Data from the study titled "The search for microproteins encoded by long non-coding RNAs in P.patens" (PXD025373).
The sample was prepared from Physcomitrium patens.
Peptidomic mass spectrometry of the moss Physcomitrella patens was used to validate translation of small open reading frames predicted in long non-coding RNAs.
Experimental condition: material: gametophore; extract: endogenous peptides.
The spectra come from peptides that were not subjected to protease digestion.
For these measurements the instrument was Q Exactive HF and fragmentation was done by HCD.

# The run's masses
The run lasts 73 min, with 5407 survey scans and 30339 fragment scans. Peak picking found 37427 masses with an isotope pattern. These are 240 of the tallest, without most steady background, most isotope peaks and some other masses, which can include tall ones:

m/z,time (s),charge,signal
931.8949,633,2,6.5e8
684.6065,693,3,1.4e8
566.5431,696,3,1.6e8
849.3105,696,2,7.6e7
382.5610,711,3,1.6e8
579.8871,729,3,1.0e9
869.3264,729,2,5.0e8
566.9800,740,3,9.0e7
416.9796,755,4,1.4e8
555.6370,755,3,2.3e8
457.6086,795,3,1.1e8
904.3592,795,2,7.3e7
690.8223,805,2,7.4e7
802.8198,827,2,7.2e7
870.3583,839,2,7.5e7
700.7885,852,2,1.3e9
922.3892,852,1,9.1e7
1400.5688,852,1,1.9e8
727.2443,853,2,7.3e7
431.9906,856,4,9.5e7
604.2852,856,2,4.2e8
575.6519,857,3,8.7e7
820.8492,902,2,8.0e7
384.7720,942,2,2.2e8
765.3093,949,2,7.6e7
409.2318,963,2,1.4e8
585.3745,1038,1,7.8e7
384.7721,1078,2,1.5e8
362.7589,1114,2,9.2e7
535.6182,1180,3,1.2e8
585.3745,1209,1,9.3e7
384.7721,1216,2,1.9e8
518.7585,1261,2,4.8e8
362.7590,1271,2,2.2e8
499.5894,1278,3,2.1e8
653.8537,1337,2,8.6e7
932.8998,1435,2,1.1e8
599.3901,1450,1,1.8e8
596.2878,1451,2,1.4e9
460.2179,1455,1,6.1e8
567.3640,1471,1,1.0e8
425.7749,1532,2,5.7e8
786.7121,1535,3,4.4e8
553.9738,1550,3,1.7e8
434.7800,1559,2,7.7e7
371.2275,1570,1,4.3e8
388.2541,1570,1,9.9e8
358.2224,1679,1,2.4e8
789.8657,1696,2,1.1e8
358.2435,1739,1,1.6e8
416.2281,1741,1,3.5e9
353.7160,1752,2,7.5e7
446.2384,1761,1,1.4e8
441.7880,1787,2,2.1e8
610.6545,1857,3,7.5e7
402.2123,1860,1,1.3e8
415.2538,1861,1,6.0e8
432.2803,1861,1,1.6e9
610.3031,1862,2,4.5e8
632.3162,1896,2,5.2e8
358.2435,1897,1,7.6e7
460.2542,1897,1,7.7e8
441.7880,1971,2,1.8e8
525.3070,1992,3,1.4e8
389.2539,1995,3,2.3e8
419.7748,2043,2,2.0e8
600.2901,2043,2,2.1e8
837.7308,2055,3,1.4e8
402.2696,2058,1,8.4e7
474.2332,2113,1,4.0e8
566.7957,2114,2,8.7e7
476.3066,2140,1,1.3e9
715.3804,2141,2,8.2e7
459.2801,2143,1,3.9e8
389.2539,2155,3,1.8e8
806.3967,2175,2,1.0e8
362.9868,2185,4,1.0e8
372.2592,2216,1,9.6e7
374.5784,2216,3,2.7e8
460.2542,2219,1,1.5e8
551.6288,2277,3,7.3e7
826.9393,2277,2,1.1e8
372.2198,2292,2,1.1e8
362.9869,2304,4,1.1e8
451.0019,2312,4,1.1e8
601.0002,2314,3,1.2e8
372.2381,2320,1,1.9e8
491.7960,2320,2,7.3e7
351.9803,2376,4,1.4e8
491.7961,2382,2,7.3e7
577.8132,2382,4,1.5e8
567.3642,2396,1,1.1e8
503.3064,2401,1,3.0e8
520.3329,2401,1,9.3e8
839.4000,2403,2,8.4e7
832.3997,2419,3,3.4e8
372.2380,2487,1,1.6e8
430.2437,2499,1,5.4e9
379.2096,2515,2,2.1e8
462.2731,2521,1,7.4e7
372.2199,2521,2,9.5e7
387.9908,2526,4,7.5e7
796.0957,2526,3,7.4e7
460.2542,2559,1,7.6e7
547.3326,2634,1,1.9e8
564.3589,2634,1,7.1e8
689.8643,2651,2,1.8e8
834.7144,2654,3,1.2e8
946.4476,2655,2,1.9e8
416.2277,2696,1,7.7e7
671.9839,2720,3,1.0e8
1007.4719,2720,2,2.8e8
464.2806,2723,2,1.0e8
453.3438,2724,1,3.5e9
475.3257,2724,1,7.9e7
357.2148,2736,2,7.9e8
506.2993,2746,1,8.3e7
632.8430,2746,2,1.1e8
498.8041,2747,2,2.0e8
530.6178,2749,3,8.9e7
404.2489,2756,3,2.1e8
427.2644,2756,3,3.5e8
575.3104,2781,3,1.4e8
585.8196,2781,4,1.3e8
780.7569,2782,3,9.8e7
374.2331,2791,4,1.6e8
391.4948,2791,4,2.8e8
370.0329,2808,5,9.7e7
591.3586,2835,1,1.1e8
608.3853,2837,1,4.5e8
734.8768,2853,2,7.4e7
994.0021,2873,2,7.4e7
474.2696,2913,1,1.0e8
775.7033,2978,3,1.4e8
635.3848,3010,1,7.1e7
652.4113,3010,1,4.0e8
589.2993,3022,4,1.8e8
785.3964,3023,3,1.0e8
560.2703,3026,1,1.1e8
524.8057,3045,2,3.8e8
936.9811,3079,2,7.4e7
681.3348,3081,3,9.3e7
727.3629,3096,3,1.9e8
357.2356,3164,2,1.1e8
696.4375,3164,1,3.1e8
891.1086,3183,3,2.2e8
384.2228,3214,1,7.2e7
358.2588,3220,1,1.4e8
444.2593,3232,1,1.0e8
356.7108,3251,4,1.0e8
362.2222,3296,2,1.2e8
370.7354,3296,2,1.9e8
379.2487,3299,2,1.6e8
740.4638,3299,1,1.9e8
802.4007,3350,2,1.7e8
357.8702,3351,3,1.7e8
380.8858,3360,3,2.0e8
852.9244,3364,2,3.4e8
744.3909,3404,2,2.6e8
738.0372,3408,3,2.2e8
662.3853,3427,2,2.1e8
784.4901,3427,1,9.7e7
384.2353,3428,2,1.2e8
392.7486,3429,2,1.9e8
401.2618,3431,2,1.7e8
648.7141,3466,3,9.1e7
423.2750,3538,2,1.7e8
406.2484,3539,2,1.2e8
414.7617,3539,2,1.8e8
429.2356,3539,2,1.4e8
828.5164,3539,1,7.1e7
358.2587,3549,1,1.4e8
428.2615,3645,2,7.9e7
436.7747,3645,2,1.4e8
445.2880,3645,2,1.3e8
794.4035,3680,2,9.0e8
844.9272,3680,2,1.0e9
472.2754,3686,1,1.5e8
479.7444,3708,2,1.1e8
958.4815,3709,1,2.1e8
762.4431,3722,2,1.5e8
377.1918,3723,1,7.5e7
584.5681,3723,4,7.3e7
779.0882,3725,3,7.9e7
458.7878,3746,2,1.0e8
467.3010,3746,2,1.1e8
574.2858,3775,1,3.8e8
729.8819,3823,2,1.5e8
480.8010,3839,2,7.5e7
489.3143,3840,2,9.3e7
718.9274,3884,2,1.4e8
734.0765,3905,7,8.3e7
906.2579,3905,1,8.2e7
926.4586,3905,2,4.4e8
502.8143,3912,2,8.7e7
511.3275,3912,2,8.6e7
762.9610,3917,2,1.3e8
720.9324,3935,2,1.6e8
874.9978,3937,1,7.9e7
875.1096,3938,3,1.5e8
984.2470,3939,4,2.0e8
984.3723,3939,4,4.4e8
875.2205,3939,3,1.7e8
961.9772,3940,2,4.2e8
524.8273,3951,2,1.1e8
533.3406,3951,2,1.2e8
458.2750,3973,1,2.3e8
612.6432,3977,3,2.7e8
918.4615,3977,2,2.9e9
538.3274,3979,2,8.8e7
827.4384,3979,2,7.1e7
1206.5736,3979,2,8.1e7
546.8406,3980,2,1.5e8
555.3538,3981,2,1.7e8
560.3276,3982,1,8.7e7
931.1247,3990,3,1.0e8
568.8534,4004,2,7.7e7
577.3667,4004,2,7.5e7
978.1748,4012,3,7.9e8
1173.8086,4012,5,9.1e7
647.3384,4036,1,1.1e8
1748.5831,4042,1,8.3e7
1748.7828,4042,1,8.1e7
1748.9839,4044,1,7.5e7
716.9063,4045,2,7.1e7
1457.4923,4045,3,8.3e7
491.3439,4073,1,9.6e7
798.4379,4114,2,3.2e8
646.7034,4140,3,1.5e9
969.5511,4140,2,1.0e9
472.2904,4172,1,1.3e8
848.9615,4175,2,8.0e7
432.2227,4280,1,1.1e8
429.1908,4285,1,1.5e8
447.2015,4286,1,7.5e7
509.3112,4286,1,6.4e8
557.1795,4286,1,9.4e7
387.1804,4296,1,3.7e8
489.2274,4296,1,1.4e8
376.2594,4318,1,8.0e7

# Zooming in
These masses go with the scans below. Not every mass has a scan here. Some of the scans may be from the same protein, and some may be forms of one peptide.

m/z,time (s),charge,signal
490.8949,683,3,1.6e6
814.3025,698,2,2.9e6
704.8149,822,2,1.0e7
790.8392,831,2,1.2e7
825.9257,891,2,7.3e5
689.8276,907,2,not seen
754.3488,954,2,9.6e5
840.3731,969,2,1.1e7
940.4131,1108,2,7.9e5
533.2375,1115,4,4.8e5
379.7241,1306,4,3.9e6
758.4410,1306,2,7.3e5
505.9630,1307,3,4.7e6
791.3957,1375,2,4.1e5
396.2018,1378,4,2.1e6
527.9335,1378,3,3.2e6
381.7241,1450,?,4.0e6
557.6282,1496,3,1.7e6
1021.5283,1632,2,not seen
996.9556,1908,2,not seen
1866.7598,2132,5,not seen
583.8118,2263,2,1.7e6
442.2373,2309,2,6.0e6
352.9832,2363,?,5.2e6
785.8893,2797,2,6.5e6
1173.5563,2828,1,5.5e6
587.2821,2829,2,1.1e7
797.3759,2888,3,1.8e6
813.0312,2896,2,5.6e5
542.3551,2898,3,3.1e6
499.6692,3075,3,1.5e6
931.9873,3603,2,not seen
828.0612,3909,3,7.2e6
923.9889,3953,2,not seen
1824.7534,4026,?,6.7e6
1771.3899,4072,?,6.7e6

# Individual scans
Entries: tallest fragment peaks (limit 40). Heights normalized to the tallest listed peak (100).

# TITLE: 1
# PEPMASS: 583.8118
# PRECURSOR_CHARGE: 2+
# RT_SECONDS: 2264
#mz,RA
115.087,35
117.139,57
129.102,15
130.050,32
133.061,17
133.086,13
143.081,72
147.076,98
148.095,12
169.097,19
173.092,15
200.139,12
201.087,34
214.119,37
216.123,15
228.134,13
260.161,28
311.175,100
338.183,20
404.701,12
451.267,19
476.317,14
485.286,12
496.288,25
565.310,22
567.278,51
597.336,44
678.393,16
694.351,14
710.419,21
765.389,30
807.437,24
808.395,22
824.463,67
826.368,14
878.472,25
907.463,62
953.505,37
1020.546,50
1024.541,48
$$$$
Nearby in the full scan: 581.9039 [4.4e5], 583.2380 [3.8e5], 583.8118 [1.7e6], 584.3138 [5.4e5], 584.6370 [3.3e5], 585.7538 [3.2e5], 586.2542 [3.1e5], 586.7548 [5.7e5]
Best match: AAAENITHVLQ (prob. 0.90)
Peak identities: a2 115.087, y1-NH3 130.050, b2 143.081, y1 147.076, AE-CO internal 173.092, NI-CO internal 200.139, AE internal 201.087, b3 214.119, NI internal 228.134, y2 260.161, THV internal 338.183, b8^2+ 404.701, ITHV internal 451.267, y4 496.288, y5 597.336, y6 710.419, y7-NH3 807.437, b8 808.395, y7 824.463, b9 907.463, y8 953.505, b10 1020.546, y9 1024.541

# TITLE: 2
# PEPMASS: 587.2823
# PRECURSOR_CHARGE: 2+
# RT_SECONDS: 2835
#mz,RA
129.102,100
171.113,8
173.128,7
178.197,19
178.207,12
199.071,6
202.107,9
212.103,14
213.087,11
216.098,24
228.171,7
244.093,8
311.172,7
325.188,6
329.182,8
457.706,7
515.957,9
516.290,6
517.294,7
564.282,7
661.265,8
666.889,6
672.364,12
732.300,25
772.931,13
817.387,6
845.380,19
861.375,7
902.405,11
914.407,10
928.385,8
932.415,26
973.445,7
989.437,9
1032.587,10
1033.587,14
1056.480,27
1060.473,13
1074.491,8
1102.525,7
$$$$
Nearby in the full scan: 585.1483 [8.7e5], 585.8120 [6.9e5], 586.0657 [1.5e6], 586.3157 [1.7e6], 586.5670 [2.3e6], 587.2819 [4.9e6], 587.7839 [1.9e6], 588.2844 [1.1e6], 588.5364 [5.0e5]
Best match: IAGSIGCENPNV (prob. 0.95)
Protein: Kinesin motor domain-containing protein (LOC112282505, A0A2K1KIJ0)
Peak identities: AGS internal 216.098, b4-H2O 311.172, b4 329.182, y7 732.300, a9 817.387, b9 845.380, y9-H2O 914.407, y9 932.415, y10 989.437, b11 1056.480, y11 1060.473

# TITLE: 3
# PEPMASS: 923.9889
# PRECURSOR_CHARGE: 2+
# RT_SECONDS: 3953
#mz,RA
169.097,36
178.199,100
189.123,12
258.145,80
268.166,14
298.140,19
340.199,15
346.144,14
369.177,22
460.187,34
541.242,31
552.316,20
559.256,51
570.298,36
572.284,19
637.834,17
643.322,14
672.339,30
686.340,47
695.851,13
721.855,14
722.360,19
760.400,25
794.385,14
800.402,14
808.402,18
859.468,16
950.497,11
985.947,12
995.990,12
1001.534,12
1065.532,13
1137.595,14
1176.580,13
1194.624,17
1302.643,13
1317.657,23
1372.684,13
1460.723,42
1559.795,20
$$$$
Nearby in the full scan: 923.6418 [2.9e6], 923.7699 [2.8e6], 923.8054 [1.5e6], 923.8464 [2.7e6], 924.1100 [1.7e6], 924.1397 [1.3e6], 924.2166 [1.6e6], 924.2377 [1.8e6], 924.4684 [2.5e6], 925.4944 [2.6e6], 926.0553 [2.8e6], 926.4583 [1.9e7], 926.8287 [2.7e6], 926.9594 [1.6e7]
Best match: (+42.01)-ATMNVIQPNKYSAVVLG (prob. 0.99)
Protein: Cytidyltransferase-like domain-containing protein (LOC112294990, A0A2K1J1E3)
Peak identities: y2 189.123, SAV internal 258.145, PNK internal 340.199, b3 346.144, b4 460.187, b5-H2O 541.242, b5 559.256, b10^2+ 570.298, b11-NH3^2+ 643.322, b6 672.339, b12-H2O^2+ 686.340, b13-H2O^2+ 721.855, b13-H2O^2+ M+1 722.360, b7 800.402, b11 1302.643, b13 1460.723, b14 1559.795

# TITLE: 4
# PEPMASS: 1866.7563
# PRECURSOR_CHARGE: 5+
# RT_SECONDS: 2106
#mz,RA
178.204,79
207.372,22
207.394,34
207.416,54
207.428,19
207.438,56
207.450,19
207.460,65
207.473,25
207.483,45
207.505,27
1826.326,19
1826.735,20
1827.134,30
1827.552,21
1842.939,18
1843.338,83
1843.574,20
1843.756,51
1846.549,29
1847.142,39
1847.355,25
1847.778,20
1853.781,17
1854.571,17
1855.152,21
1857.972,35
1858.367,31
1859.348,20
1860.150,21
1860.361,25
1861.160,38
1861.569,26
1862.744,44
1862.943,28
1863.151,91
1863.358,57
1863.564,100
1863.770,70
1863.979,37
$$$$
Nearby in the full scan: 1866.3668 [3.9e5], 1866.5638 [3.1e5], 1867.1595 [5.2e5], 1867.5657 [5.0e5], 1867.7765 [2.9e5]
Best match: no reliable match

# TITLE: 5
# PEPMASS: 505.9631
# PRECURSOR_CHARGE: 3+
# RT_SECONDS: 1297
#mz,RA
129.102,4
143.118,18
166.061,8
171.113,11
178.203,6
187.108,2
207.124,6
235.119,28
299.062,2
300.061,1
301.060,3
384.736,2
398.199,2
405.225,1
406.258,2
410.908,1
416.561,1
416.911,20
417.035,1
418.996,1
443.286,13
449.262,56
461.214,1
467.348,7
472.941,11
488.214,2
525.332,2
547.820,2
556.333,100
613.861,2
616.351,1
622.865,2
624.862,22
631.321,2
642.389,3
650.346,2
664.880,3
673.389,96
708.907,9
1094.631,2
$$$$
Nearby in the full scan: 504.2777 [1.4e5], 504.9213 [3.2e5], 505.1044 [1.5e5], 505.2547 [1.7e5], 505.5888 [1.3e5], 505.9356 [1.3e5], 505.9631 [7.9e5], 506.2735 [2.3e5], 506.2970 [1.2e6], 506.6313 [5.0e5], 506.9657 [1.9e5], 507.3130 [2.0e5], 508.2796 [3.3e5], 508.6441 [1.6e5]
Best match: VAPHPEVRQRLLT (prob. 0.90)
Protein: Peptidase M6-like domain-containing protein (LOC112290453, A0A7I4AJ60)
Peak identities: a2 143.118, b2 171.113, PH-CO internal 207.124, PH internal 235.119, b4 405.225, y10^3+ 416.911, y7^2+ 443.286, y11^3+ 449.262, PHPE internal 461.214, y12^3+ 472.941, y9-NH3^2+ 547.820, y9^2+ 556.333, y10-NH3^2+ 616.351, y10^2+ 624.862, b6 631.321, y11-NH3^2+ 664.880, y11^2+ 673.389, y12^2+ 708.907, y9-NH3 1094.631

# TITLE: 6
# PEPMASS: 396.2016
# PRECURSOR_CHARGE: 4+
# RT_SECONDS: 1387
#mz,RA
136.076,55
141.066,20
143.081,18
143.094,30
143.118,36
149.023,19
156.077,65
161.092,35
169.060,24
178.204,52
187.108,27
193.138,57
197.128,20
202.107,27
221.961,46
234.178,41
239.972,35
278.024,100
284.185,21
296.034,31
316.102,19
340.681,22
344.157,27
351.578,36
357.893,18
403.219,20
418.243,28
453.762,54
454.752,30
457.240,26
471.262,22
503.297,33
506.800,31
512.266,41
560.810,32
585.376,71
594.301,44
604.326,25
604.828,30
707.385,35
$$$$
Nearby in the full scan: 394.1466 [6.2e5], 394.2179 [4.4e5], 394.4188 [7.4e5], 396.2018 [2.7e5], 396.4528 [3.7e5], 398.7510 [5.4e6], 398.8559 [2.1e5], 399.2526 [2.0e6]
Best match: EGSTSDVAKIHLSTH (prob. 0.99)
Protein: Peptidase M6-like domain-containing protein (LOC112290453, A0A7I4AJ60)
Peak identities: y1 156.077, b2-H2O 169.060, y3 344.157, y11^3+ 403.219, y7^2+ 418.243, y8^2+ 453.762, y4 457.240, y9^2+ 503.297, y10^2+ 560.810, y5 594.301, y11^2+ 604.326, y11^2+ M+1 604.828, y6 707.385

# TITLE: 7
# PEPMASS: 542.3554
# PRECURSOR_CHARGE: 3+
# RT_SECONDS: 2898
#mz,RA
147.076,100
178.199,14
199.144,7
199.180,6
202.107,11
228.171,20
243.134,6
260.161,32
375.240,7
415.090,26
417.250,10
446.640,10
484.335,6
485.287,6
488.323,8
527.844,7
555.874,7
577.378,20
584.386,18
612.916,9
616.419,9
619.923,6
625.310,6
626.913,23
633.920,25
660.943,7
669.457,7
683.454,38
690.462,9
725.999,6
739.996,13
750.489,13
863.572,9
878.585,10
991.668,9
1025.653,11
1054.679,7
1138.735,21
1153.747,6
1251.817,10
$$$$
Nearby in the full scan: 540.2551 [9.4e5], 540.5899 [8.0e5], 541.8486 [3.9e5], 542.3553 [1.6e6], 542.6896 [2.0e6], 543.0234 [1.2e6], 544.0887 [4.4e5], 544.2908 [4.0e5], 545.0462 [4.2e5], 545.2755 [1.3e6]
Best match: VKFLKPNKVVVLLQ (prob. 0.99)
Protein: 60S ribosomal protein L27 (LOC112275679, A9TVF9)
Peak identities: y1 147.076, VV internal 199.144, b2 228.171, y2-NH3 243.134, y2 260.161, b3 375.240, b4 488.323, b9^2+ 527.844, b10^2+ 577.378, b5 616.419, b11^2+ 626.913, b12^2+ 683.454, b13^2+ 739.996, b9 1054.679, b10 1153.747

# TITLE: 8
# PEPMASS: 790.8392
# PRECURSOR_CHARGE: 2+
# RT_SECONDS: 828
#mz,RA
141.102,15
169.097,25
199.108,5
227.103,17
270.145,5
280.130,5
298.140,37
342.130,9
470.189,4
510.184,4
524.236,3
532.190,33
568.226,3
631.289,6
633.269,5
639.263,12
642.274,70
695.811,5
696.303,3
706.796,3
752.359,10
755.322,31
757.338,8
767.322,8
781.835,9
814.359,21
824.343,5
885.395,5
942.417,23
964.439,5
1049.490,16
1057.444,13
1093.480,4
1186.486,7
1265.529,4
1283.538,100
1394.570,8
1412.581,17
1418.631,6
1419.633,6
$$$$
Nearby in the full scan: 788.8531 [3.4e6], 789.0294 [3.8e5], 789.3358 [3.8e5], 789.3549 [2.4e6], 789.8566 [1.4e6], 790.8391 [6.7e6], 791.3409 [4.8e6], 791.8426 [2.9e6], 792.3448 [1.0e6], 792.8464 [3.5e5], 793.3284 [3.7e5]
Best match: APEPEDGAGPKPDEGD (prob. 0.99)
Protein: Uncharacterized protein (LOC112277050, A0A7I4CL31)
Peak identities: a2 141.102, b2 169.097, PE-CO internal 199.108, PE internal 227.103, a3 270.145, b3-H2O 280.130, b3 298.140, PED internal 342.130, PEDGA internal 470.189, b5 524.236, y5 532.190, PEPED internal 568.226, b13^2+ 631.289, y13-H2O^2+ 633.269, b6 639.263, y13^2+ 642.274, b14^2+ 695.811, y14^2+ 706.796, y15^2+ 755.322, y7 757.338, b8 767.322, precursor-H2O^2+ 781.835, y8 814.359, b9 824.343, y9 885.395, y10 942.417, b11 1049.490, y11 1057.444, y12 1186.486, y13-H2O 1265.529, y13 1283.538, y14-H2O 1394.570, y14 1412.581

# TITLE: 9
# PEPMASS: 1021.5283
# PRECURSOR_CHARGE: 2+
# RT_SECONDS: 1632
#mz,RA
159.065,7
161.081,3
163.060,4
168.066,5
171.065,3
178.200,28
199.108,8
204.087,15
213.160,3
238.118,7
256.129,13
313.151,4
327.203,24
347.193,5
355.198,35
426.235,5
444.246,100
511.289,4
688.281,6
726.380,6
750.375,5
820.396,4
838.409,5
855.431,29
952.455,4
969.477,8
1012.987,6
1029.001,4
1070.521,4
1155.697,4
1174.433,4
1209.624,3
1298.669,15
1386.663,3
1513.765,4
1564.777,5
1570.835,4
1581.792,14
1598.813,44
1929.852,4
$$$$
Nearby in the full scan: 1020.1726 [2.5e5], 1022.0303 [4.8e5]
Best match: VINTTTNPSTKGNNGVPTGVA (prob. 0.90)
Protein: Peptidase M6-like domain-containing protein (LOC112290453, A0A7I4AJ60)
Peak identities: PT internal 199.108, b2 213.160, PTG-H2O internal 238.118, PTG internal 256.129, TNP internal 313.151, b3 327.203, y4 347.193, GVPT internal 355.198, y5-H2O 426.235, y5 444.246, b5-H2O 511.289, b7-H2O 726.380, b15^2+ 750.375, y14 1298.669, y16 1513.765, b16-NH3 1581.792, b16 1598.813

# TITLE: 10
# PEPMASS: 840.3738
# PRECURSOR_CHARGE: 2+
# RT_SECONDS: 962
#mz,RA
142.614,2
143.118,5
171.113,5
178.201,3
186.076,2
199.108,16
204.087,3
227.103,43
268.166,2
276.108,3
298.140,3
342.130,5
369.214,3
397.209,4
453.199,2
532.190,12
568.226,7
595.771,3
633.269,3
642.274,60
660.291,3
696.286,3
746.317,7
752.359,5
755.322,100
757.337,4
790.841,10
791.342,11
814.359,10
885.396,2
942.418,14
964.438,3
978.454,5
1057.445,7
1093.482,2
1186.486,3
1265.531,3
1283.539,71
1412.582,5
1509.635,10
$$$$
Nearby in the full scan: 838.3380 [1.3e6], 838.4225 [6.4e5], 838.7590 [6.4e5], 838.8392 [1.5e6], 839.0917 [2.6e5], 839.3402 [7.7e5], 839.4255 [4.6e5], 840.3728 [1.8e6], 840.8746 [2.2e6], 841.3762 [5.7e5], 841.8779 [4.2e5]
Compared with scan 8, the neutral mass is about 99.07 Da heavier. Shared peaks include that scan's y9, y10, y11, y12, y13, y13^2+, y14 and y15^2+. Moved by the same mass: that scan's b2 to 268.166 (b3 here), b3 to 397.209 (b4 here).
Best match: VAPEPEDGAGPKPDEGD (prob. 0.99)
Protein: Uncharacterized protein (LOC112277050, A0A7I4CL31)
Peak identities: a2 143.118, b2 171.113, PE-CO internal 199.108, PE internal 227.103, b3 268.166, APE internal 298.140, PED internal 342.130, a4 369.214, b4 397.209, PEPE internal 453.199, y5 532.190, PEPED internal 568.226, y13-H2O^2+ 633.269, y13^2+ 642.274, y6 660.291, y15-H2O^2+ 746.317, y15^2+ 755.322, y7 757.337, y16^2+ 790.841, y16^2+ M+1 791.342, y8 814.359, y9 885.396, y10 942.418, y11 1057.445, y12 1186.486, y13-H2O 1265.531, y13 1283.539, y14 1412.582, y15 1509.635

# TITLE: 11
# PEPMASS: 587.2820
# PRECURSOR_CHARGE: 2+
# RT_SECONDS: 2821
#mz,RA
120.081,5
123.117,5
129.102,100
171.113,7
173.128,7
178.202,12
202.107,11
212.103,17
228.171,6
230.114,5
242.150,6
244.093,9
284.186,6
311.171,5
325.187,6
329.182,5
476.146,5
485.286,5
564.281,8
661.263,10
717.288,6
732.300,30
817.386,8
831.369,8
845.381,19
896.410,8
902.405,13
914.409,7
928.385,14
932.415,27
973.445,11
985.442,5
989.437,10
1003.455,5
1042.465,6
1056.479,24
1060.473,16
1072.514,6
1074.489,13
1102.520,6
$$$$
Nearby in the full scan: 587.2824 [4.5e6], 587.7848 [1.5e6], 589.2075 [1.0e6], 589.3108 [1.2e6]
The same precursor as scan 2 and at about the same time. Shared peaks include scan 2's b4, b9, b11, y7, y9, y10 and y11.
Best match: IAGSIGCENPNV (prob. 0.98)
Protein: Kinesin motor domain-containing protein (LOC112282505, A0A2K1KIJ0)
Peak identities: b3 242.150, b4-H2O 311.171, b4 329.182, y7 732.300, a9 817.386, b9 845.381, y9-H2O 914.409, y9 932.415, y10 989.437, y11-H2O 1042.465, b11 1056.479, y11 1060.473

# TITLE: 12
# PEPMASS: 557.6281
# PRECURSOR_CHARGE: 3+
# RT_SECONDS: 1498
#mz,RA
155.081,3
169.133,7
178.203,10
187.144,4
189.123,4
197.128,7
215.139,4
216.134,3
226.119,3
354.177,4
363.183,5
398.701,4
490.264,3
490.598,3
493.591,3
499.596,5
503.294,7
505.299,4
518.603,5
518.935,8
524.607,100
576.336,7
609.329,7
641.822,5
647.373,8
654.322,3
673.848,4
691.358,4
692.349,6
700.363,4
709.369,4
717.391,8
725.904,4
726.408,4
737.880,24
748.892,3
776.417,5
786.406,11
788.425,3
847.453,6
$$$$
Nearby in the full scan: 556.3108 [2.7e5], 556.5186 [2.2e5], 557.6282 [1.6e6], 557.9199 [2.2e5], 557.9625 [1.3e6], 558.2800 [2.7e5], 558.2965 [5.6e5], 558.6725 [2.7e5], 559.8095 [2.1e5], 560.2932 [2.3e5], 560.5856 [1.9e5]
Best match: VPGAEGNKAAEAASKTLG (prob. 0.99)
Protein: Uncharacterized protein (LOC112277050, A0A7I4CL31)
Peak identities: a2 169.133, y2 189.123, b2 197.128, PGA internal 226.119, y5 505.299, y17^3+ 524.607, y6 576.336, y13^2+ 609.329, y7 647.373, y14^2+ 673.848, b15^2+ 691.358, y15-H2O^2+ 700.363, y15^2+ 709.369, y16^2+ 737.880, y8 776.417, y17^2+ 786.406, y9 847.453

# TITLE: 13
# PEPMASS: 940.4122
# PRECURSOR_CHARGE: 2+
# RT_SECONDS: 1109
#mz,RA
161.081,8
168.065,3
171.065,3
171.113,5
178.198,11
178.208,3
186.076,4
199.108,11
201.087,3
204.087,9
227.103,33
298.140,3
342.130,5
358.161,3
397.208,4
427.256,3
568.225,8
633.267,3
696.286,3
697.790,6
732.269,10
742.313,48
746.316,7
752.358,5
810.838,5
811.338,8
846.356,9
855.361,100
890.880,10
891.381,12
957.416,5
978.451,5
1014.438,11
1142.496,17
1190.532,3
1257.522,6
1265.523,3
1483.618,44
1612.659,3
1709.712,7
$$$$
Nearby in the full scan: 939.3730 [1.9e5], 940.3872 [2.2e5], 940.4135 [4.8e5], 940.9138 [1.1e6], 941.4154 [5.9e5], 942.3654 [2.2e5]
Compared with scan 10, this peptide measures about 200.08 Da heavier. Recurring here: scan 10's b2 and b4. Shifted by that mass: that scan's y5 to 732.269 (y7 here), y7 to 957.416 (y9 here), y8 to 1014.438 (y10 here), y10 to 1142.496 (y12 here), y11 to 1257.522 (y13 here).
Best match: VAPEPEDGAGPKPDEGDEA (prob. 0.99)
Protein: Uncharacterized protein (LOC112277050, A0A7I4CL31)
Peak identities: b2 171.113, PE-CO internal 199.108, y2-H2O 201.087, PE internal 227.103, APE internal 298.140, PED internal 342.130, b4 397.208, PEPED internal 568.225, y7 732.269, y15^2+ 742.313, y17-H2O^2+ 846.356, y17^2+ 855.361, y18^2+ 890.880, y18^2+ M+1 891.381, y9 957.416, y10 1014.438, y12 1142.496, y13 1257.522, y15 1483.618, y16 1612.659, y17 1709.712

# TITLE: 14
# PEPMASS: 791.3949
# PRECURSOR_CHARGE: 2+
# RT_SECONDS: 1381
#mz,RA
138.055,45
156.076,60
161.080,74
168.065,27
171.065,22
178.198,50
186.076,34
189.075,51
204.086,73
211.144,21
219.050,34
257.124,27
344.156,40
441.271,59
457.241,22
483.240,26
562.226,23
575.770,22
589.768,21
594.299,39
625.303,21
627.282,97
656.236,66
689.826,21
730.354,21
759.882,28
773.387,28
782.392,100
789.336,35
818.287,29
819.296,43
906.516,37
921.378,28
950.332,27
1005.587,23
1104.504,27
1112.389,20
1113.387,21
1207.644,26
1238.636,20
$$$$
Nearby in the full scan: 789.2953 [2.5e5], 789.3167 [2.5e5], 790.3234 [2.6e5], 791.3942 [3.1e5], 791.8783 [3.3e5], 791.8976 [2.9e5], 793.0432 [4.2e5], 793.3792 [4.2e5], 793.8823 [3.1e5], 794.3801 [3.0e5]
Same neutral mass as scan 6, at another charge and at about the same time. Shared peaks include that scan's y1, y3, y4 and y5.
Best match: EGSTSDVAKIHLSTH (prob. 0.99)
Protein: Peptidase M6-like domain-containing protein (LOC112290453, A0A7I4AJ60)
Peak identities: y1 156.076, y2 257.124, y3 344.156, y4 457.241, y5 594.299, precursor-H2O^2+ 782.392, y8 906.516, y9 1005.587, y11 1207.644, b12 1238.636

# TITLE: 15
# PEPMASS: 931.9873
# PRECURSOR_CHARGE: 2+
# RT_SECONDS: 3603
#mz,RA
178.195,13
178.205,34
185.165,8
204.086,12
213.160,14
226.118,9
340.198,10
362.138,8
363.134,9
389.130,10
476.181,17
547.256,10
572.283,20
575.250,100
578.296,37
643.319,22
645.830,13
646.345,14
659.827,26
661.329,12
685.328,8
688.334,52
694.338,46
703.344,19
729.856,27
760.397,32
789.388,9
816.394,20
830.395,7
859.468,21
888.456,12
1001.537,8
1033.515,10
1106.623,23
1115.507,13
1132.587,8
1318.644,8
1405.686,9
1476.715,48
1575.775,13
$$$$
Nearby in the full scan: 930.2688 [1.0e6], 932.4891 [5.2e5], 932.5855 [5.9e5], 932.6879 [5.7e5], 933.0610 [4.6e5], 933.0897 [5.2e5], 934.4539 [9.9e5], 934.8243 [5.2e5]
Against scan 3, this peptide measures about 16.00 Da heavier. Shifted by that mass: that scan's b3 to 362.138, b4 to 476.181, b5 to 575.250, b6 to 688.334, b7 to 816.394.
Best match: (+42.01)-ATM(+15.99)NVIQPNKYSAVVLG (prob. 0.99)
Protein: Cytidyltransferase-like domain-containing protein (LOC112294990, A0A2K1J1E3)
Peak identities: VI-CO internal 185.165, VI internal 213.160, QP internal 226.118, PNK internal 340.198, b3 362.138, TM(+15.99)N internal 363.134, b4 476.181, a5 547.256, b5 575.250, b10^2+ 578.296, b11^2+ 659.827, PNKYSA internal 661.329, b6 688.334, b12-H2O^2+ 694.338, b12^2+ 703.344, b13-H2O^2+ 729.856, b7 816.394, b11 1318.644, b12 1405.686, b13 1476.715, b14 1575.775

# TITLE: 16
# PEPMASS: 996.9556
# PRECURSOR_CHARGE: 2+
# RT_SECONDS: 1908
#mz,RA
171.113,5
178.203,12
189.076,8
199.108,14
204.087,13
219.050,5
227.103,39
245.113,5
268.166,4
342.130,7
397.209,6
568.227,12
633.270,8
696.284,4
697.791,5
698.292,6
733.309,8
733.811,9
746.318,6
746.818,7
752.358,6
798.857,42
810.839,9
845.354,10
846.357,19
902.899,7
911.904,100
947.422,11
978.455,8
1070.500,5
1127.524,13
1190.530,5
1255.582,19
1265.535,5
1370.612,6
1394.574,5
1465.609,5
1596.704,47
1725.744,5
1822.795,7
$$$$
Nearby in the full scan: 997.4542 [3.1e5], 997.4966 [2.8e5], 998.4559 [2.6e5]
Compared with scan 13, this peptide measures about 113.09 Da heavier. Shared peaks include that scan's b2 and b4. Moved by the same mass: scan 13's y7 to 845.354 (y8 here), y9 to 1070.500 (y10 here), y10 to 1127.524 (y11 here), y12 to 1255.582 (y13 here), y13 to 1370.612 (y14 here).
Best match: VAPEPEDGAGPKPDEGDEAL (prob. 0.99)
Protein: Uncharacterized protein (LOC112277050, A0A7I4CL31)
Peak identities: b2 171.113, PE-CO internal 199.108, PE internal 227.103, b3 268.166, PED internal 342.130, b4 397.209, PEPED internal 568.227, y6 633.270, y16^2+ 798.857, y8 845.354, y18-H2O^2+ 902.899, y18^2+ 911.904, y19^2+ 947.422, y10 1070.500, y11 1127.524, y13 1255.582, y14 1370.612, y16 1596.704, y17 1725.744, y18 1822.795

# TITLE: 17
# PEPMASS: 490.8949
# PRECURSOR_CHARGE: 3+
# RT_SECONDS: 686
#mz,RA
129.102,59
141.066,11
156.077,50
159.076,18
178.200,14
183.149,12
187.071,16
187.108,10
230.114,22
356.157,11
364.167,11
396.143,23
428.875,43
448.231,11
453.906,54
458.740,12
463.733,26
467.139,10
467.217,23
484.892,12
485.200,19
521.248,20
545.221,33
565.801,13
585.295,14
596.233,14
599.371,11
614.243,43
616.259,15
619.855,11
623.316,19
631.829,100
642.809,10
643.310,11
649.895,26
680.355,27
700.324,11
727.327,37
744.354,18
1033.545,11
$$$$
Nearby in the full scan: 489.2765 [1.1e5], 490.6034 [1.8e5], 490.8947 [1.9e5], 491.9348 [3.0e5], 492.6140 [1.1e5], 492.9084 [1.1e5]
Best match: ADDKDAKIEEAEH (prob. 0.99)
Protein: 14-3-3 domain-containing protein (LOC112276004, A9SYH4)
Peak identities: y1 156.077, a2 159.076, b2 187.071, y3 356.157, y6^2+ 364.167, y11^3+ 428.875, y8^2+ 463.733, y12^3+ 467.217, precursor-H2O^3+ 484.892, y4 485.200, y9^2+ 521.248, b5 545.221, y10^2+ 585.295, y5-H2O 596.233, y5 614.243, b6 616.259, y11^2+ 642.809, y11^2+ M+1 643.310, y12^2+ 700.324, y6 727.327, b7 744.354

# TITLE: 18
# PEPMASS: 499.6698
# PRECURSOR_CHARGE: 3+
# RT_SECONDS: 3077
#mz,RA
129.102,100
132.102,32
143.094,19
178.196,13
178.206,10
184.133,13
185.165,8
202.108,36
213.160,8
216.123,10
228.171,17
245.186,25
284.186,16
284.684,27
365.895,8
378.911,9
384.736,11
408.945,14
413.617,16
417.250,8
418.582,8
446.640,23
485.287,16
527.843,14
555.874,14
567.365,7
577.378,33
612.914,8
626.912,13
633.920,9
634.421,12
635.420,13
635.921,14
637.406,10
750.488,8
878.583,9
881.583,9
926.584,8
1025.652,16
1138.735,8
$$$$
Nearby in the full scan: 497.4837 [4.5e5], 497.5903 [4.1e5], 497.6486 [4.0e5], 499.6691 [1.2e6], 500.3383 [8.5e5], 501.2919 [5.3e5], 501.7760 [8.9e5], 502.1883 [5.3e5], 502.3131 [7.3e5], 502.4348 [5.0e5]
Against scan 7, the neutral mass is about 128.06 Da lighter. Shared peaks include scan 7's b2, b9^2+, b10^2+ and b11^2+. Shifted by that mass: scan 7's y2 to 132.102 (y1 here).
Best match: VKFLKPNKVVVLL (prob. 0.99)
Protein: 60S ribosomal protein L27 (LOC112275679, A9TVF9)
Peak identities: y1 132.102, b2 228.171, y2 245.186, b9^2+ 527.843, b10^2+ 577.378, b11^2+ 626.912, y11^2+ 635.420, y11^2+ M+1 635.921, PNKVVV internal 637.406, y8 881.583

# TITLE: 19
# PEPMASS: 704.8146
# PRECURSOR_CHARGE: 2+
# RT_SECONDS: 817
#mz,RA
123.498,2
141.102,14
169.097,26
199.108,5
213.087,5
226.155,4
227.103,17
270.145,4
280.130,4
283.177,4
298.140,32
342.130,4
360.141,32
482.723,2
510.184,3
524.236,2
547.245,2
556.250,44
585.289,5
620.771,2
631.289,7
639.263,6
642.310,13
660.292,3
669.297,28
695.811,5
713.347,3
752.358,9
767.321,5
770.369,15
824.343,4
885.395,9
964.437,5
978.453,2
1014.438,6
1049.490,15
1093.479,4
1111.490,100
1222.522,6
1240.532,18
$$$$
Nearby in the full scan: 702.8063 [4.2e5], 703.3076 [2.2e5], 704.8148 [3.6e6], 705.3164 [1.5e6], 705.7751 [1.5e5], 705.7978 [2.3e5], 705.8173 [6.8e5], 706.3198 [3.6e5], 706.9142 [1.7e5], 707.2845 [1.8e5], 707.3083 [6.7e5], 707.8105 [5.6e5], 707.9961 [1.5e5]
Relative to scan 8, this peptide measures about 172.05 Da lighter. Recurring here: scan 8's b2, b3, b5, b6, b8, b9, b11 and b13^2+. Moved by the same mass: scan 8's y5 to 360.141 (y3 here), y7 to 585.289 (y5 here), y8 to 642.310 (y6 here), y9 to 713.347 (y7 here), y10 to 770.369 (y8 here).
Best match: APEPEDGAGPKPDE (prob. 0.99)
Protein: Uncharacterized protein (LOC112277050, A0A7I4CL31)
Peak identities: a2 141.102, b2 169.097, PE-CO internal 199.108, PD internal 213.087, PK internal 226.155, PE internal 227.103, a3 270.145, b3-H2O 280.130, GPK internal 283.177, b3 298.140, y3-H2O 342.130, y3 360.141, b5 524.236, y11-H2O^2+ 547.245, y11^2+ 556.250, y5 585.289, y12^2+ 620.771, b13^2+ 631.289, b6 639.263, y6 642.310, y13-H2O^2+ 660.292, y13^2+ 669.297, precursor-H2O^2+ 695.811, y7 713.347, y8-H2O 752.358, b8 767.321, y8 770.369, b9 824.343, y9 885.395, y10 1014.438, b11 1049.490, y11-H2O 1093.479, y11 1111.490, y12-H2O 1222.522, y12 1240.532

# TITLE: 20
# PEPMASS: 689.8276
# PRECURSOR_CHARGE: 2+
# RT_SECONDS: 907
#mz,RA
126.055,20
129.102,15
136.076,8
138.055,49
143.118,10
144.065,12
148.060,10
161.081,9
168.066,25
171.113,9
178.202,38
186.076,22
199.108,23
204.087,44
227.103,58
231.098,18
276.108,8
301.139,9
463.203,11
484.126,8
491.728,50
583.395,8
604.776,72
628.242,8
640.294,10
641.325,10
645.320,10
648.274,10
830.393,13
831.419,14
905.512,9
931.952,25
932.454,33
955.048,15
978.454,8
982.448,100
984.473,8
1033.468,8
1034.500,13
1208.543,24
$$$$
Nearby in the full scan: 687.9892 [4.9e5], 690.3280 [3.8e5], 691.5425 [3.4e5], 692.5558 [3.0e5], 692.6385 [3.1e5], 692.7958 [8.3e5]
Against scan 10, the neutral mass is about 301.09 Da lighter. The peaks in common include scan 10's b2. Moved by the same mass, divided by the ion's charge: scan 10's y5 to 231.098 (y2 here), y10 to 641.325 (y7 here), y13 to 982.448 (y10 here), y13^2+ to 491.728 (y10^2+ here), y15 to 1208.543 (y12 here).
Best match: VAPEPEDGAGPKPD (prob. 0.90)
Protein: Uncharacterized protein (LOC112277050, A0A7I4CL31)
Peak identities: a2 143.118, b2 171.113, y2 231.098, y10^2+ 491.728, y12^2+ 604.776, y13^2+ 640.294, y7 641.325, y10 982.448, y12 1208.543

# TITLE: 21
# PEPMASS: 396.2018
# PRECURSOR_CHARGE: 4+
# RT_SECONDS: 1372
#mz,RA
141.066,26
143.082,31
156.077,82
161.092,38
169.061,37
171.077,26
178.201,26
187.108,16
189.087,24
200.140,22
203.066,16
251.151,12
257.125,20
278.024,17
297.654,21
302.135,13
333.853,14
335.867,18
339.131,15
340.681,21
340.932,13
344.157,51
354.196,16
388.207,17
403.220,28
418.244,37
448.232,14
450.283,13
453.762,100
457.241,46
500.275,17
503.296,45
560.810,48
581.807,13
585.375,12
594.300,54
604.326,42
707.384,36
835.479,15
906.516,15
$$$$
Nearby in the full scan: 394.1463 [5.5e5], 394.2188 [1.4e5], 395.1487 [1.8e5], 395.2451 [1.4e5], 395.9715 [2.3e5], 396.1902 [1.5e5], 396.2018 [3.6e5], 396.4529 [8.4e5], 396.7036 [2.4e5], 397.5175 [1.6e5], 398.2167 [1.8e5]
Same precursor as scan 6 and at about the same time. Recurring here: scan 6's y5, y6, y7^2+, y8^2+, y9^2+, y10^2+, y11^2+ and y11^3+.
Best match: EGSTSDVAKIHLSTH (prob. 0.99)
Protein: Peptidase M6-like domain-containing protein (LOC112290453, A0A7I4AJ60)
Peak identities: y1 156.077, ST-CO internal 161.092, b2-H2O 169.061, ST-H2O internal 171.077, ST internal 189.087, AK internal 200.140, SD internal 203.066, IH internal 251.151, y2 257.125, y5^2+ 297.654, SDV internal 302.135, y9^3+ 335.867, y3 344.157, y6^2+ 354.196, y11^3+ 403.220, y7^2+ 418.244, AKIH internal 450.283, y8^2+ 453.762, y4 457.241, y9^2+ 503.296, y10^2+ 560.810, y5 594.300, y11^2+ 604.326, y6 707.384, y7 835.479, y8 906.516

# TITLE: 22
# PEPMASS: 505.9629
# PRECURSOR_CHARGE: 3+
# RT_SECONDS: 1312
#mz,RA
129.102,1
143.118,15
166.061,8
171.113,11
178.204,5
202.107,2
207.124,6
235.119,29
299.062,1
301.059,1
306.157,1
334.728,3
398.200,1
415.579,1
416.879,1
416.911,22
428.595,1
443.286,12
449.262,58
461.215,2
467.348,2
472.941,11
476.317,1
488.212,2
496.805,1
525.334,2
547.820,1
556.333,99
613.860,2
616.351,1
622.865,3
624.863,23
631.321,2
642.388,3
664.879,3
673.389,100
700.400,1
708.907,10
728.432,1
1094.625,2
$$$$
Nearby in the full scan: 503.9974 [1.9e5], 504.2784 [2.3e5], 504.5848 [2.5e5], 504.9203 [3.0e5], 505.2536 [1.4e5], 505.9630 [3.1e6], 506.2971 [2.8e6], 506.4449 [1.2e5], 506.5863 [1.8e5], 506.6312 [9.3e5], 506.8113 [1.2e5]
The same precursor as scan 5 and at about the same time. The peaks in common include scan 5's y7^2+, y9^2+, y10^2+, y10^3+, y11^2+, y11^3+, y12^2+ and y12^3+.
Best match: VAPHPEVRQRLLT (prob. 0.90)
Protein: Peptidase M6-like domain-containing protein (LOC112290453, A0A7I4AJ60)
Peak identities: a2 143.118, b2 171.113, PH-CO internal 207.124, PH internal 235.119, APH internal 306.157, y10^3+ 416.911, y7^2+ 443.286, y11^3+ 449.262, PHPE internal 461.215, y12^3+ 472.941, y9-NH3^2+ 547.820, y9^2+ 556.333, y10-NH3^2+ 616.351, y10^2+ 624.863, b6 631.321, y11-NH3^2+ 664.879, y11^2+ 673.389, y12-NH3^2+ 700.400, y12^2+ 708.907, y9-NH3 1094.625

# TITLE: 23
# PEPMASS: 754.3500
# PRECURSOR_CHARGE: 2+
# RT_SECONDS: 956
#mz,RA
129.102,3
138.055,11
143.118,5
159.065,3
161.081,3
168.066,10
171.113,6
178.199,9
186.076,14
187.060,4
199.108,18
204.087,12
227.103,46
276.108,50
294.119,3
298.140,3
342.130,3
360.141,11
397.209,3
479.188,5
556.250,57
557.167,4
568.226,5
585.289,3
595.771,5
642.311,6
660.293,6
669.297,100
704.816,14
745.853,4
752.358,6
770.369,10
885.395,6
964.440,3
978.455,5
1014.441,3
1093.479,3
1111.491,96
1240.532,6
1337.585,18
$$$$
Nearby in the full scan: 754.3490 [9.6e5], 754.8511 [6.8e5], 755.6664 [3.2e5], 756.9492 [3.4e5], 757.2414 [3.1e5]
Relative to scan 19, this peptide measures about 99.07 Da heavier. The peaks in common include that scan's y6, y8, y9, y10, y11, y11^2+, y12 and y13^2+. Shifted by that mass: that scan's b3 to 397.209 (b4 here).
Best match: VAPEPEDGAGPKPDE (prob. 0.99)
Protein: Uncharacterized protein (LOC112277050, A0A7I4CL31)
Peak identities: a2 143.118, b2 171.113, PE-CO internal 199.108, PE internal 227.103, APE internal 298.140, y3-H2O 342.130, y3 360.141, b4 397.209, y11^2+ 556.250, PEPED internal 568.226, y5 585.289, y6 642.311, y13-H2O^2+ 660.293, y13^2+ 669.297, y14^2+ 704.816, y8-H2O 752.358, y8 770.369, y9 885.395, y10 1014.441, y11-H2O 1093.479, y11 1111.491, y12 1240.532, y13 1337.585

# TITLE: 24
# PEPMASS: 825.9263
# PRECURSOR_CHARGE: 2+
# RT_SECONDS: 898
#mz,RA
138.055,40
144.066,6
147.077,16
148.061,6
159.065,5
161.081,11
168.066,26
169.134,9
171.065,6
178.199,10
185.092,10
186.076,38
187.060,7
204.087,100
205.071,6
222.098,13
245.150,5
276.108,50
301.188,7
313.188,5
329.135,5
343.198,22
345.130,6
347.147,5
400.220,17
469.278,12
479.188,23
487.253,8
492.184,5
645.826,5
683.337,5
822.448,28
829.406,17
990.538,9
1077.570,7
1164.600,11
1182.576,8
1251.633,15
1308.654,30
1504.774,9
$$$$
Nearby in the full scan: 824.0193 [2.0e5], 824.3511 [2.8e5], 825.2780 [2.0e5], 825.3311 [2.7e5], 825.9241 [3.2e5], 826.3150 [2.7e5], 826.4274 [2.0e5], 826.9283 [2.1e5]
Best match: KATPAPAGGAPASSSGPVQ (prob. 0.99)
Protein: Ubiquitin receptor RAD23 (LOC112274407, A0A7I4C9R7)
Peak identities: y1 147.077, b3 301.188, y3 343.198, y4 400.220, b5 469.278, y5 487.253, b16-H2O^2+ 645.826, b10 822.448, y9 829.406, b12 990.538, b13 1077.570, b14 1164.600, y14 1182.576, b15 1251.633, b16 1308.654, b18 1504.774

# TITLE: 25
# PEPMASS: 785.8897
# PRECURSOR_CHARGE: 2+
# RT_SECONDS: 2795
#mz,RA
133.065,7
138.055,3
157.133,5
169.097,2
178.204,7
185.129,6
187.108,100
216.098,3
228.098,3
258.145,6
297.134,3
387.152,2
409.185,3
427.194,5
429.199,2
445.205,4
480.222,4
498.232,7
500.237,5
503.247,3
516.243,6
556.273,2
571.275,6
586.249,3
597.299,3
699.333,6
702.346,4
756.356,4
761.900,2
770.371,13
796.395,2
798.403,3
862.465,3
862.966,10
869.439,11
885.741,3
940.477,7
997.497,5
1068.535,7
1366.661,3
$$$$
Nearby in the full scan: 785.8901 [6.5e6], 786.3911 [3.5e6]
Best match: AIEDAAQAVAGATGSAPA (prob. 0.99)
Protein: Uncharacterized protein (LOC112278678, A0A2K1L860)
Peak identities: a2 157.133, y2-H2O 169.097, b2 185.129, y2 187.108, GSA internal 216.098, y3 258.145, EDAA internal 387.152, b4 429.199, b5 500.237, y6 503.247, y7-H2O 556.273, b6 571.275, b7 699.333, y9 702.346, b8 770.371, b9 869.439, b10 940.477, b11 997.497, b12 1068.535, b16-H2O 1366.661

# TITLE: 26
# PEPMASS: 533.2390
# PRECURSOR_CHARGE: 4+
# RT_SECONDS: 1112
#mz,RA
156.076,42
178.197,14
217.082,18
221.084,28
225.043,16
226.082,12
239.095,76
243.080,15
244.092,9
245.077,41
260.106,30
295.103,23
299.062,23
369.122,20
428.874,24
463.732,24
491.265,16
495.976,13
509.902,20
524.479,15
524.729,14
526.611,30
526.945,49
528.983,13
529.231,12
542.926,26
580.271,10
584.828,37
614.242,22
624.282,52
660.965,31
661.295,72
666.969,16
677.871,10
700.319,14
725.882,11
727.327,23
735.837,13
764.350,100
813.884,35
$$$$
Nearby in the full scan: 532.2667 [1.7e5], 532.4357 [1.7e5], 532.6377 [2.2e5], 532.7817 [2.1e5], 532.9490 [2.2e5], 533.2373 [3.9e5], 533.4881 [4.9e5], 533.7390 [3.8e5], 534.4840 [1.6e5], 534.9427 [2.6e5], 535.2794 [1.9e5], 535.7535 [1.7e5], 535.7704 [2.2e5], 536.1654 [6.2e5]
Against scan 17, the neutral mass is about 659.26 Da heavier. Recurring here: that scan's y1, y5, y6, y8^2+, y11^3+ and y12^2+.
Best match: MQDEVGADDKDAKIEEAEH (prob. 0.99)
Protein: 14-3-3 domain-containing protein (LOC112276004, A9SYH4)
Peak identities: y1 156.076, DE-CO internal 217.082, b2-NH3 243.080, QD internal 244.092, DE internal 245.077, b2 260.106, y11^3+ 428.874, y8^2+ 463.732, y14^3+ 509.902, precursor-NH3^4+ 528.983, precursor-NH3^4+ M+1 529.231, y15^3+ 542.926, y5 614.242, y17^3+ 624.282, y18^3+ 666.969, y12^2+ 700.319, y6 727.327, y13^2+ 735.837, y14^2+ 764.350, y15^2+ 813.884

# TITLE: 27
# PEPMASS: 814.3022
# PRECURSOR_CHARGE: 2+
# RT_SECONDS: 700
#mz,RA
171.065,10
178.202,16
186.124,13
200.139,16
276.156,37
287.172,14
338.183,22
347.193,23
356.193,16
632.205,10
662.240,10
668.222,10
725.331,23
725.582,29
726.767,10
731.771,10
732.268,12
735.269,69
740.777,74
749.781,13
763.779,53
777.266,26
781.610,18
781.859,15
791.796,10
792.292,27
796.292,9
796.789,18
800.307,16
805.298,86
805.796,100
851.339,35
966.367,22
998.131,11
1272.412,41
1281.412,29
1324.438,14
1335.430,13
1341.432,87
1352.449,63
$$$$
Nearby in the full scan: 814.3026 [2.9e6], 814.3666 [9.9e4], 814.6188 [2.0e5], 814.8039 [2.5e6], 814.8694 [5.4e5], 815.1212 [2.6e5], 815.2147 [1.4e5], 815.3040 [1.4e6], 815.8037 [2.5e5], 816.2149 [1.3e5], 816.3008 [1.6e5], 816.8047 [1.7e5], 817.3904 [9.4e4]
Best match: no peptide assigned

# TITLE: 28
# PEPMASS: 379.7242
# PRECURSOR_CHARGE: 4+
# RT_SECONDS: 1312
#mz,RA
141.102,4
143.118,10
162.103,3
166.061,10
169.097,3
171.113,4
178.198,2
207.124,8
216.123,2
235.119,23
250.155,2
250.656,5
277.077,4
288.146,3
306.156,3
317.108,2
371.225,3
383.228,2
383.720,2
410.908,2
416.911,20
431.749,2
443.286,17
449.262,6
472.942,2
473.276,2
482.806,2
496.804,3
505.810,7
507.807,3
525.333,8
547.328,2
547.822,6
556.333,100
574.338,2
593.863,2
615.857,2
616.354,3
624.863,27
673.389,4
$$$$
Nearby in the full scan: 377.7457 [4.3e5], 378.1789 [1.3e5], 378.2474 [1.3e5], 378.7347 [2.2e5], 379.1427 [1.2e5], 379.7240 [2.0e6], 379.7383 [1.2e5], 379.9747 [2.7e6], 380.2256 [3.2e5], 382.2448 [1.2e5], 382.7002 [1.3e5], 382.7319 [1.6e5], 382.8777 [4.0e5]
Same neutral mass as scan 5, in a different charge state and at about the same time. The peaks in common include that scan's b2, y7^2+, y9^2+, y10^2+, y10^3+, y11^2+, y11^3+ and y12^3+.
Best match: VAPHPEVRQRLLT (prob. 0.99)
Protein: Peptidase M6-like domain-containing protein (LOC112290453, A0A7I4AJ60)
Peak identities: AP-CO internal 141.102, a2 143.118, AP internal 169.097, b2 171.113, PH-CO internal 207.124, PH internal 235.119, b3-H2O 250.155, APH internal 306.156, y9^3+ 371.225, y10^3+ 416.911, y7^2+ 443.286, y11^3+ 449.262, y12^3+ 472.942, y12^3+ M+1 473.276, y8^2+ 507.807, y9-H2O^2+ 547.328, y9-NH3^2+ 547.822, y9^2+ 556.333, y10-H2O^2+ 615.857, y10-NH3^2+ 616.354, y10^2+ 624.863, y11^2+ 673.389

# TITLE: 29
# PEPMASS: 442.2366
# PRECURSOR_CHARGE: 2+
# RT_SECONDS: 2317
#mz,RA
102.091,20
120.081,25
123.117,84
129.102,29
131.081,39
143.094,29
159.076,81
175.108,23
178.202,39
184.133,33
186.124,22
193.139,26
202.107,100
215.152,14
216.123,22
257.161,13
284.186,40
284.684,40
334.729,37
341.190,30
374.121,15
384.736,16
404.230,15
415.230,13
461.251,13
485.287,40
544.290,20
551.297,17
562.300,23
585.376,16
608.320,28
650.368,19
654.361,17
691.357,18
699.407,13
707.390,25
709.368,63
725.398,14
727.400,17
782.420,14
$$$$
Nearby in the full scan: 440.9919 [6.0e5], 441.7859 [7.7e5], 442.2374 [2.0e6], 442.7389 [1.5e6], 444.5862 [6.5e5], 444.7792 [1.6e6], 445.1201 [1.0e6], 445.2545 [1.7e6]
Best match: TGAGKFFVG (prob. 0.99)
Protein: Triosephosphate isomerase (LOC112288984, A0A2K1JU17)
Peak identities: imm. F 120.081, a2 131.081, b2 159.076, y2 175.108, AGK internal 257.161, AGKF internal 404.230, b5 415.230, b6-H2O 544.290, b6 562.300, y6 654.361, b7-H2O 691.357, b7 709.368, y7 725.398, y8 782.420

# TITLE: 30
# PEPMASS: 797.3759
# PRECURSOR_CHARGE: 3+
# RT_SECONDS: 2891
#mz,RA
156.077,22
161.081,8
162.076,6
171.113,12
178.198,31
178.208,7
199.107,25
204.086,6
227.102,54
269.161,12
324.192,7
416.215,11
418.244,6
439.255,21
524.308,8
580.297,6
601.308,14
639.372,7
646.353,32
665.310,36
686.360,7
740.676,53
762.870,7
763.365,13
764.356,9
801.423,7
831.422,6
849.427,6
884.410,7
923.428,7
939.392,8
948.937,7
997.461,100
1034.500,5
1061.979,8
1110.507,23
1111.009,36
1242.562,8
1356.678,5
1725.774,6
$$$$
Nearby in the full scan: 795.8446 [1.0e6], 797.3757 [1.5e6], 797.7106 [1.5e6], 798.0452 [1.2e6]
Against scan 16, this peptide measures about 397.21 Da heavier. Shared peaks include that scan's b2. Shifted by that mass, divided by the ion's charge: that scan's y8 to 1242.562 (y11 here), y16^2+ to 997.461 (y19^2+ here), y18^2+ to 1110.507 (y21^2+ here).
Best match: VAPEPEDGAGPKPDEGDEALFLH (prob. 0.90)
Protein: Uncharacterized protein (LOC112277050, A0A7I4CL31)
Peak identities: y1 156.077, b2 171.113, y2 269.161, y21^3+ 740.676, y14^2+ 762.870, y22^3+ 764.356, y17^2+ 884.410, y18^2+ 948.937, y19^2+ 997.461, y20^2+ 1061.979, y21^2+ 1110.507, y21^2+ M+1 1111.009, y11 1242.562

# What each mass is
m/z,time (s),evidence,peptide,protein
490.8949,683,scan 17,ADDKDAKIEEAEH,14-3-3 domain-containing protein (A9SYH4)
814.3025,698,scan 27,no label,-
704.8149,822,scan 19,APEPEDGAGPKPDE,Uncharacterized protein (A0A7I4CL31)
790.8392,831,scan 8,APEPEDGAGPKPDEGD,Uncharacterized protein (A0A7I4CL31)
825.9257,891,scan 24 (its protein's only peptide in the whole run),KATPAPAGGAPASSSGPVQ,Ubiquitin receptor RAD23 (A0A7I4C9R7) (rests on one peptide)
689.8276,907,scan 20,VAPEPEDGAGPKPD,Uncharacterized protein (A0A7I4CL31)
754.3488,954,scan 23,VAPEPEDGAGPKPDE,Uncharacterized protein (A0A7I4CL31)
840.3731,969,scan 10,VAPEPEDGAGPKPDEGD,Uncharacterized protein (A0A7I4CL31)
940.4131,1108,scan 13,VAPEPEDGAGPKPDEGDEA,Uncharacterized protein (A0A7I4CL31)
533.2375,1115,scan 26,MQDEVGADDKDAKIEEAEH,14-3-3 domain-containing protein (A9SYH4)
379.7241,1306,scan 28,VAPHPEVRQRLLT,Peptidase M6-like domain-containing protein (A0A7I4AJ60)
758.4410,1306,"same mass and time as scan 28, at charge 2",VAPHPEVRQRLLT,Peptidase M6-like domain-containing protein (A0A7I4AJ60)
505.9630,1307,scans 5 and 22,VAPHPEVRQRLLT,Peptidase M6-like domain-containing protein (A0A7I4AJ60)
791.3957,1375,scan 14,EGSTSDVAKIHLSTH,Peptidase M6-like domain-containing protein (A0A7I4AJ60)
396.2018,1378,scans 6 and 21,EGSTSDVAKIHLSTH,Peptidase M6-like domain-containing protein (A0A7I4AJ60)
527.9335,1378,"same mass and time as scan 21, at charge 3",EGSTSDVAKIHLSTH,Peptidase M6-like domain-containing protein (A0A7I4AJ60)
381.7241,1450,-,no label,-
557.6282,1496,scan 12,VPGAEGNKAAEAASKTLG,Uncharacterized protein (A0A7I4CL31)
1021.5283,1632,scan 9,VINTTTNPSTKGNNGVPTGVA,Peptidase M6-like domain-containing protein (A0A7I4AJ60)
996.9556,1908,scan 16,VAPEPEDGAGPKPDEGDEAL,Uncharacterized protein (A0A7I4CL31)
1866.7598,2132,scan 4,no label,-
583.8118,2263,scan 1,AAAENITHVLQ,-
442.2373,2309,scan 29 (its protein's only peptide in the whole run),TGAGKFFVG,Triosephosphate isomerase (A0A2K1JU17) (rests on one peptide)
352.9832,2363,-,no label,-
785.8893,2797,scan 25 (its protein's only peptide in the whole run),AIEDAAQAVAGATGSAPA,Uncharacterized protein (A0A2K1L860) (rests on one peptide)
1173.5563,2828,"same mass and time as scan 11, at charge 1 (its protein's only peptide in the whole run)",IAGSIGCENPNV,Kinesin motor domain-containing protein (A0A2K1KIJ0) (rests on one peptide)
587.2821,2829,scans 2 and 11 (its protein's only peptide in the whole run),IAGSIGCENPNV,Kinesin motor domain-containing protein (A0A2K1KIJ0) (rests on one peptide)
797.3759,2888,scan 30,VAPEPEDGAGPKPDEGDEALFLH,Uncharacterized protein (A0A7I4CL31)
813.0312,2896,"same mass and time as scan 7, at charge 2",VKFLKPNKVVVLLQ,60S ribosomal protein L27 (A9TVF9)
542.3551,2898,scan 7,VKFLKPNKVVVLLQ,60S ribosomal protein L27 (A9TVF9)
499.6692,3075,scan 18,VKFLKPNKVVVLL,60S ribosomal protein L27 (A9TVF9)
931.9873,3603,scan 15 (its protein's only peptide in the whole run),(+42.01)-ATM(+15.99)NVIQPNKYSAVVLG,Cytidyltransferase-like domain-containing protein (A0A2K1J1E3) (rests on one peptide)
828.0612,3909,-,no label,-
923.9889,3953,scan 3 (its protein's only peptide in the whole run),(+42.01)-ATMNVIQPNKYSAVVLG,Cytidyltransferase-like domain-containing protein (A0A2K1J1E3) (rests on one peptide)
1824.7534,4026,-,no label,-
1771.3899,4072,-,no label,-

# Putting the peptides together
- Scans 5, 6, 9, 14, 21, 22 and 28: 3 peptides of Peptidase M6-like domain-containing protein (LOC112290453, A0A7I4AJ60). These scans cover residues 72-84, 475-495 and 524-538 of its 538 residues.
- Scans 7 and 18: 2 peptides of 60S ribosomal protein L27 (LOC112275679, A9TVF9). These scans cover residues 2-15 of its 135 residues.
- Scans 8, 10, 12, 13, 16, 19, 20, 23 and 30: 9 peptides of Uncharacterized protein (LOC112277050, A0A7I4CL31). These scans cover residues 151-168 and 196-218 of its 564 residues.
- Scans 17 and 26: 2 peptides of 14-3-3 domain-containing protein (LOC112276004, A9SYH4). These scans cover residues 239-257 of its 257 residues.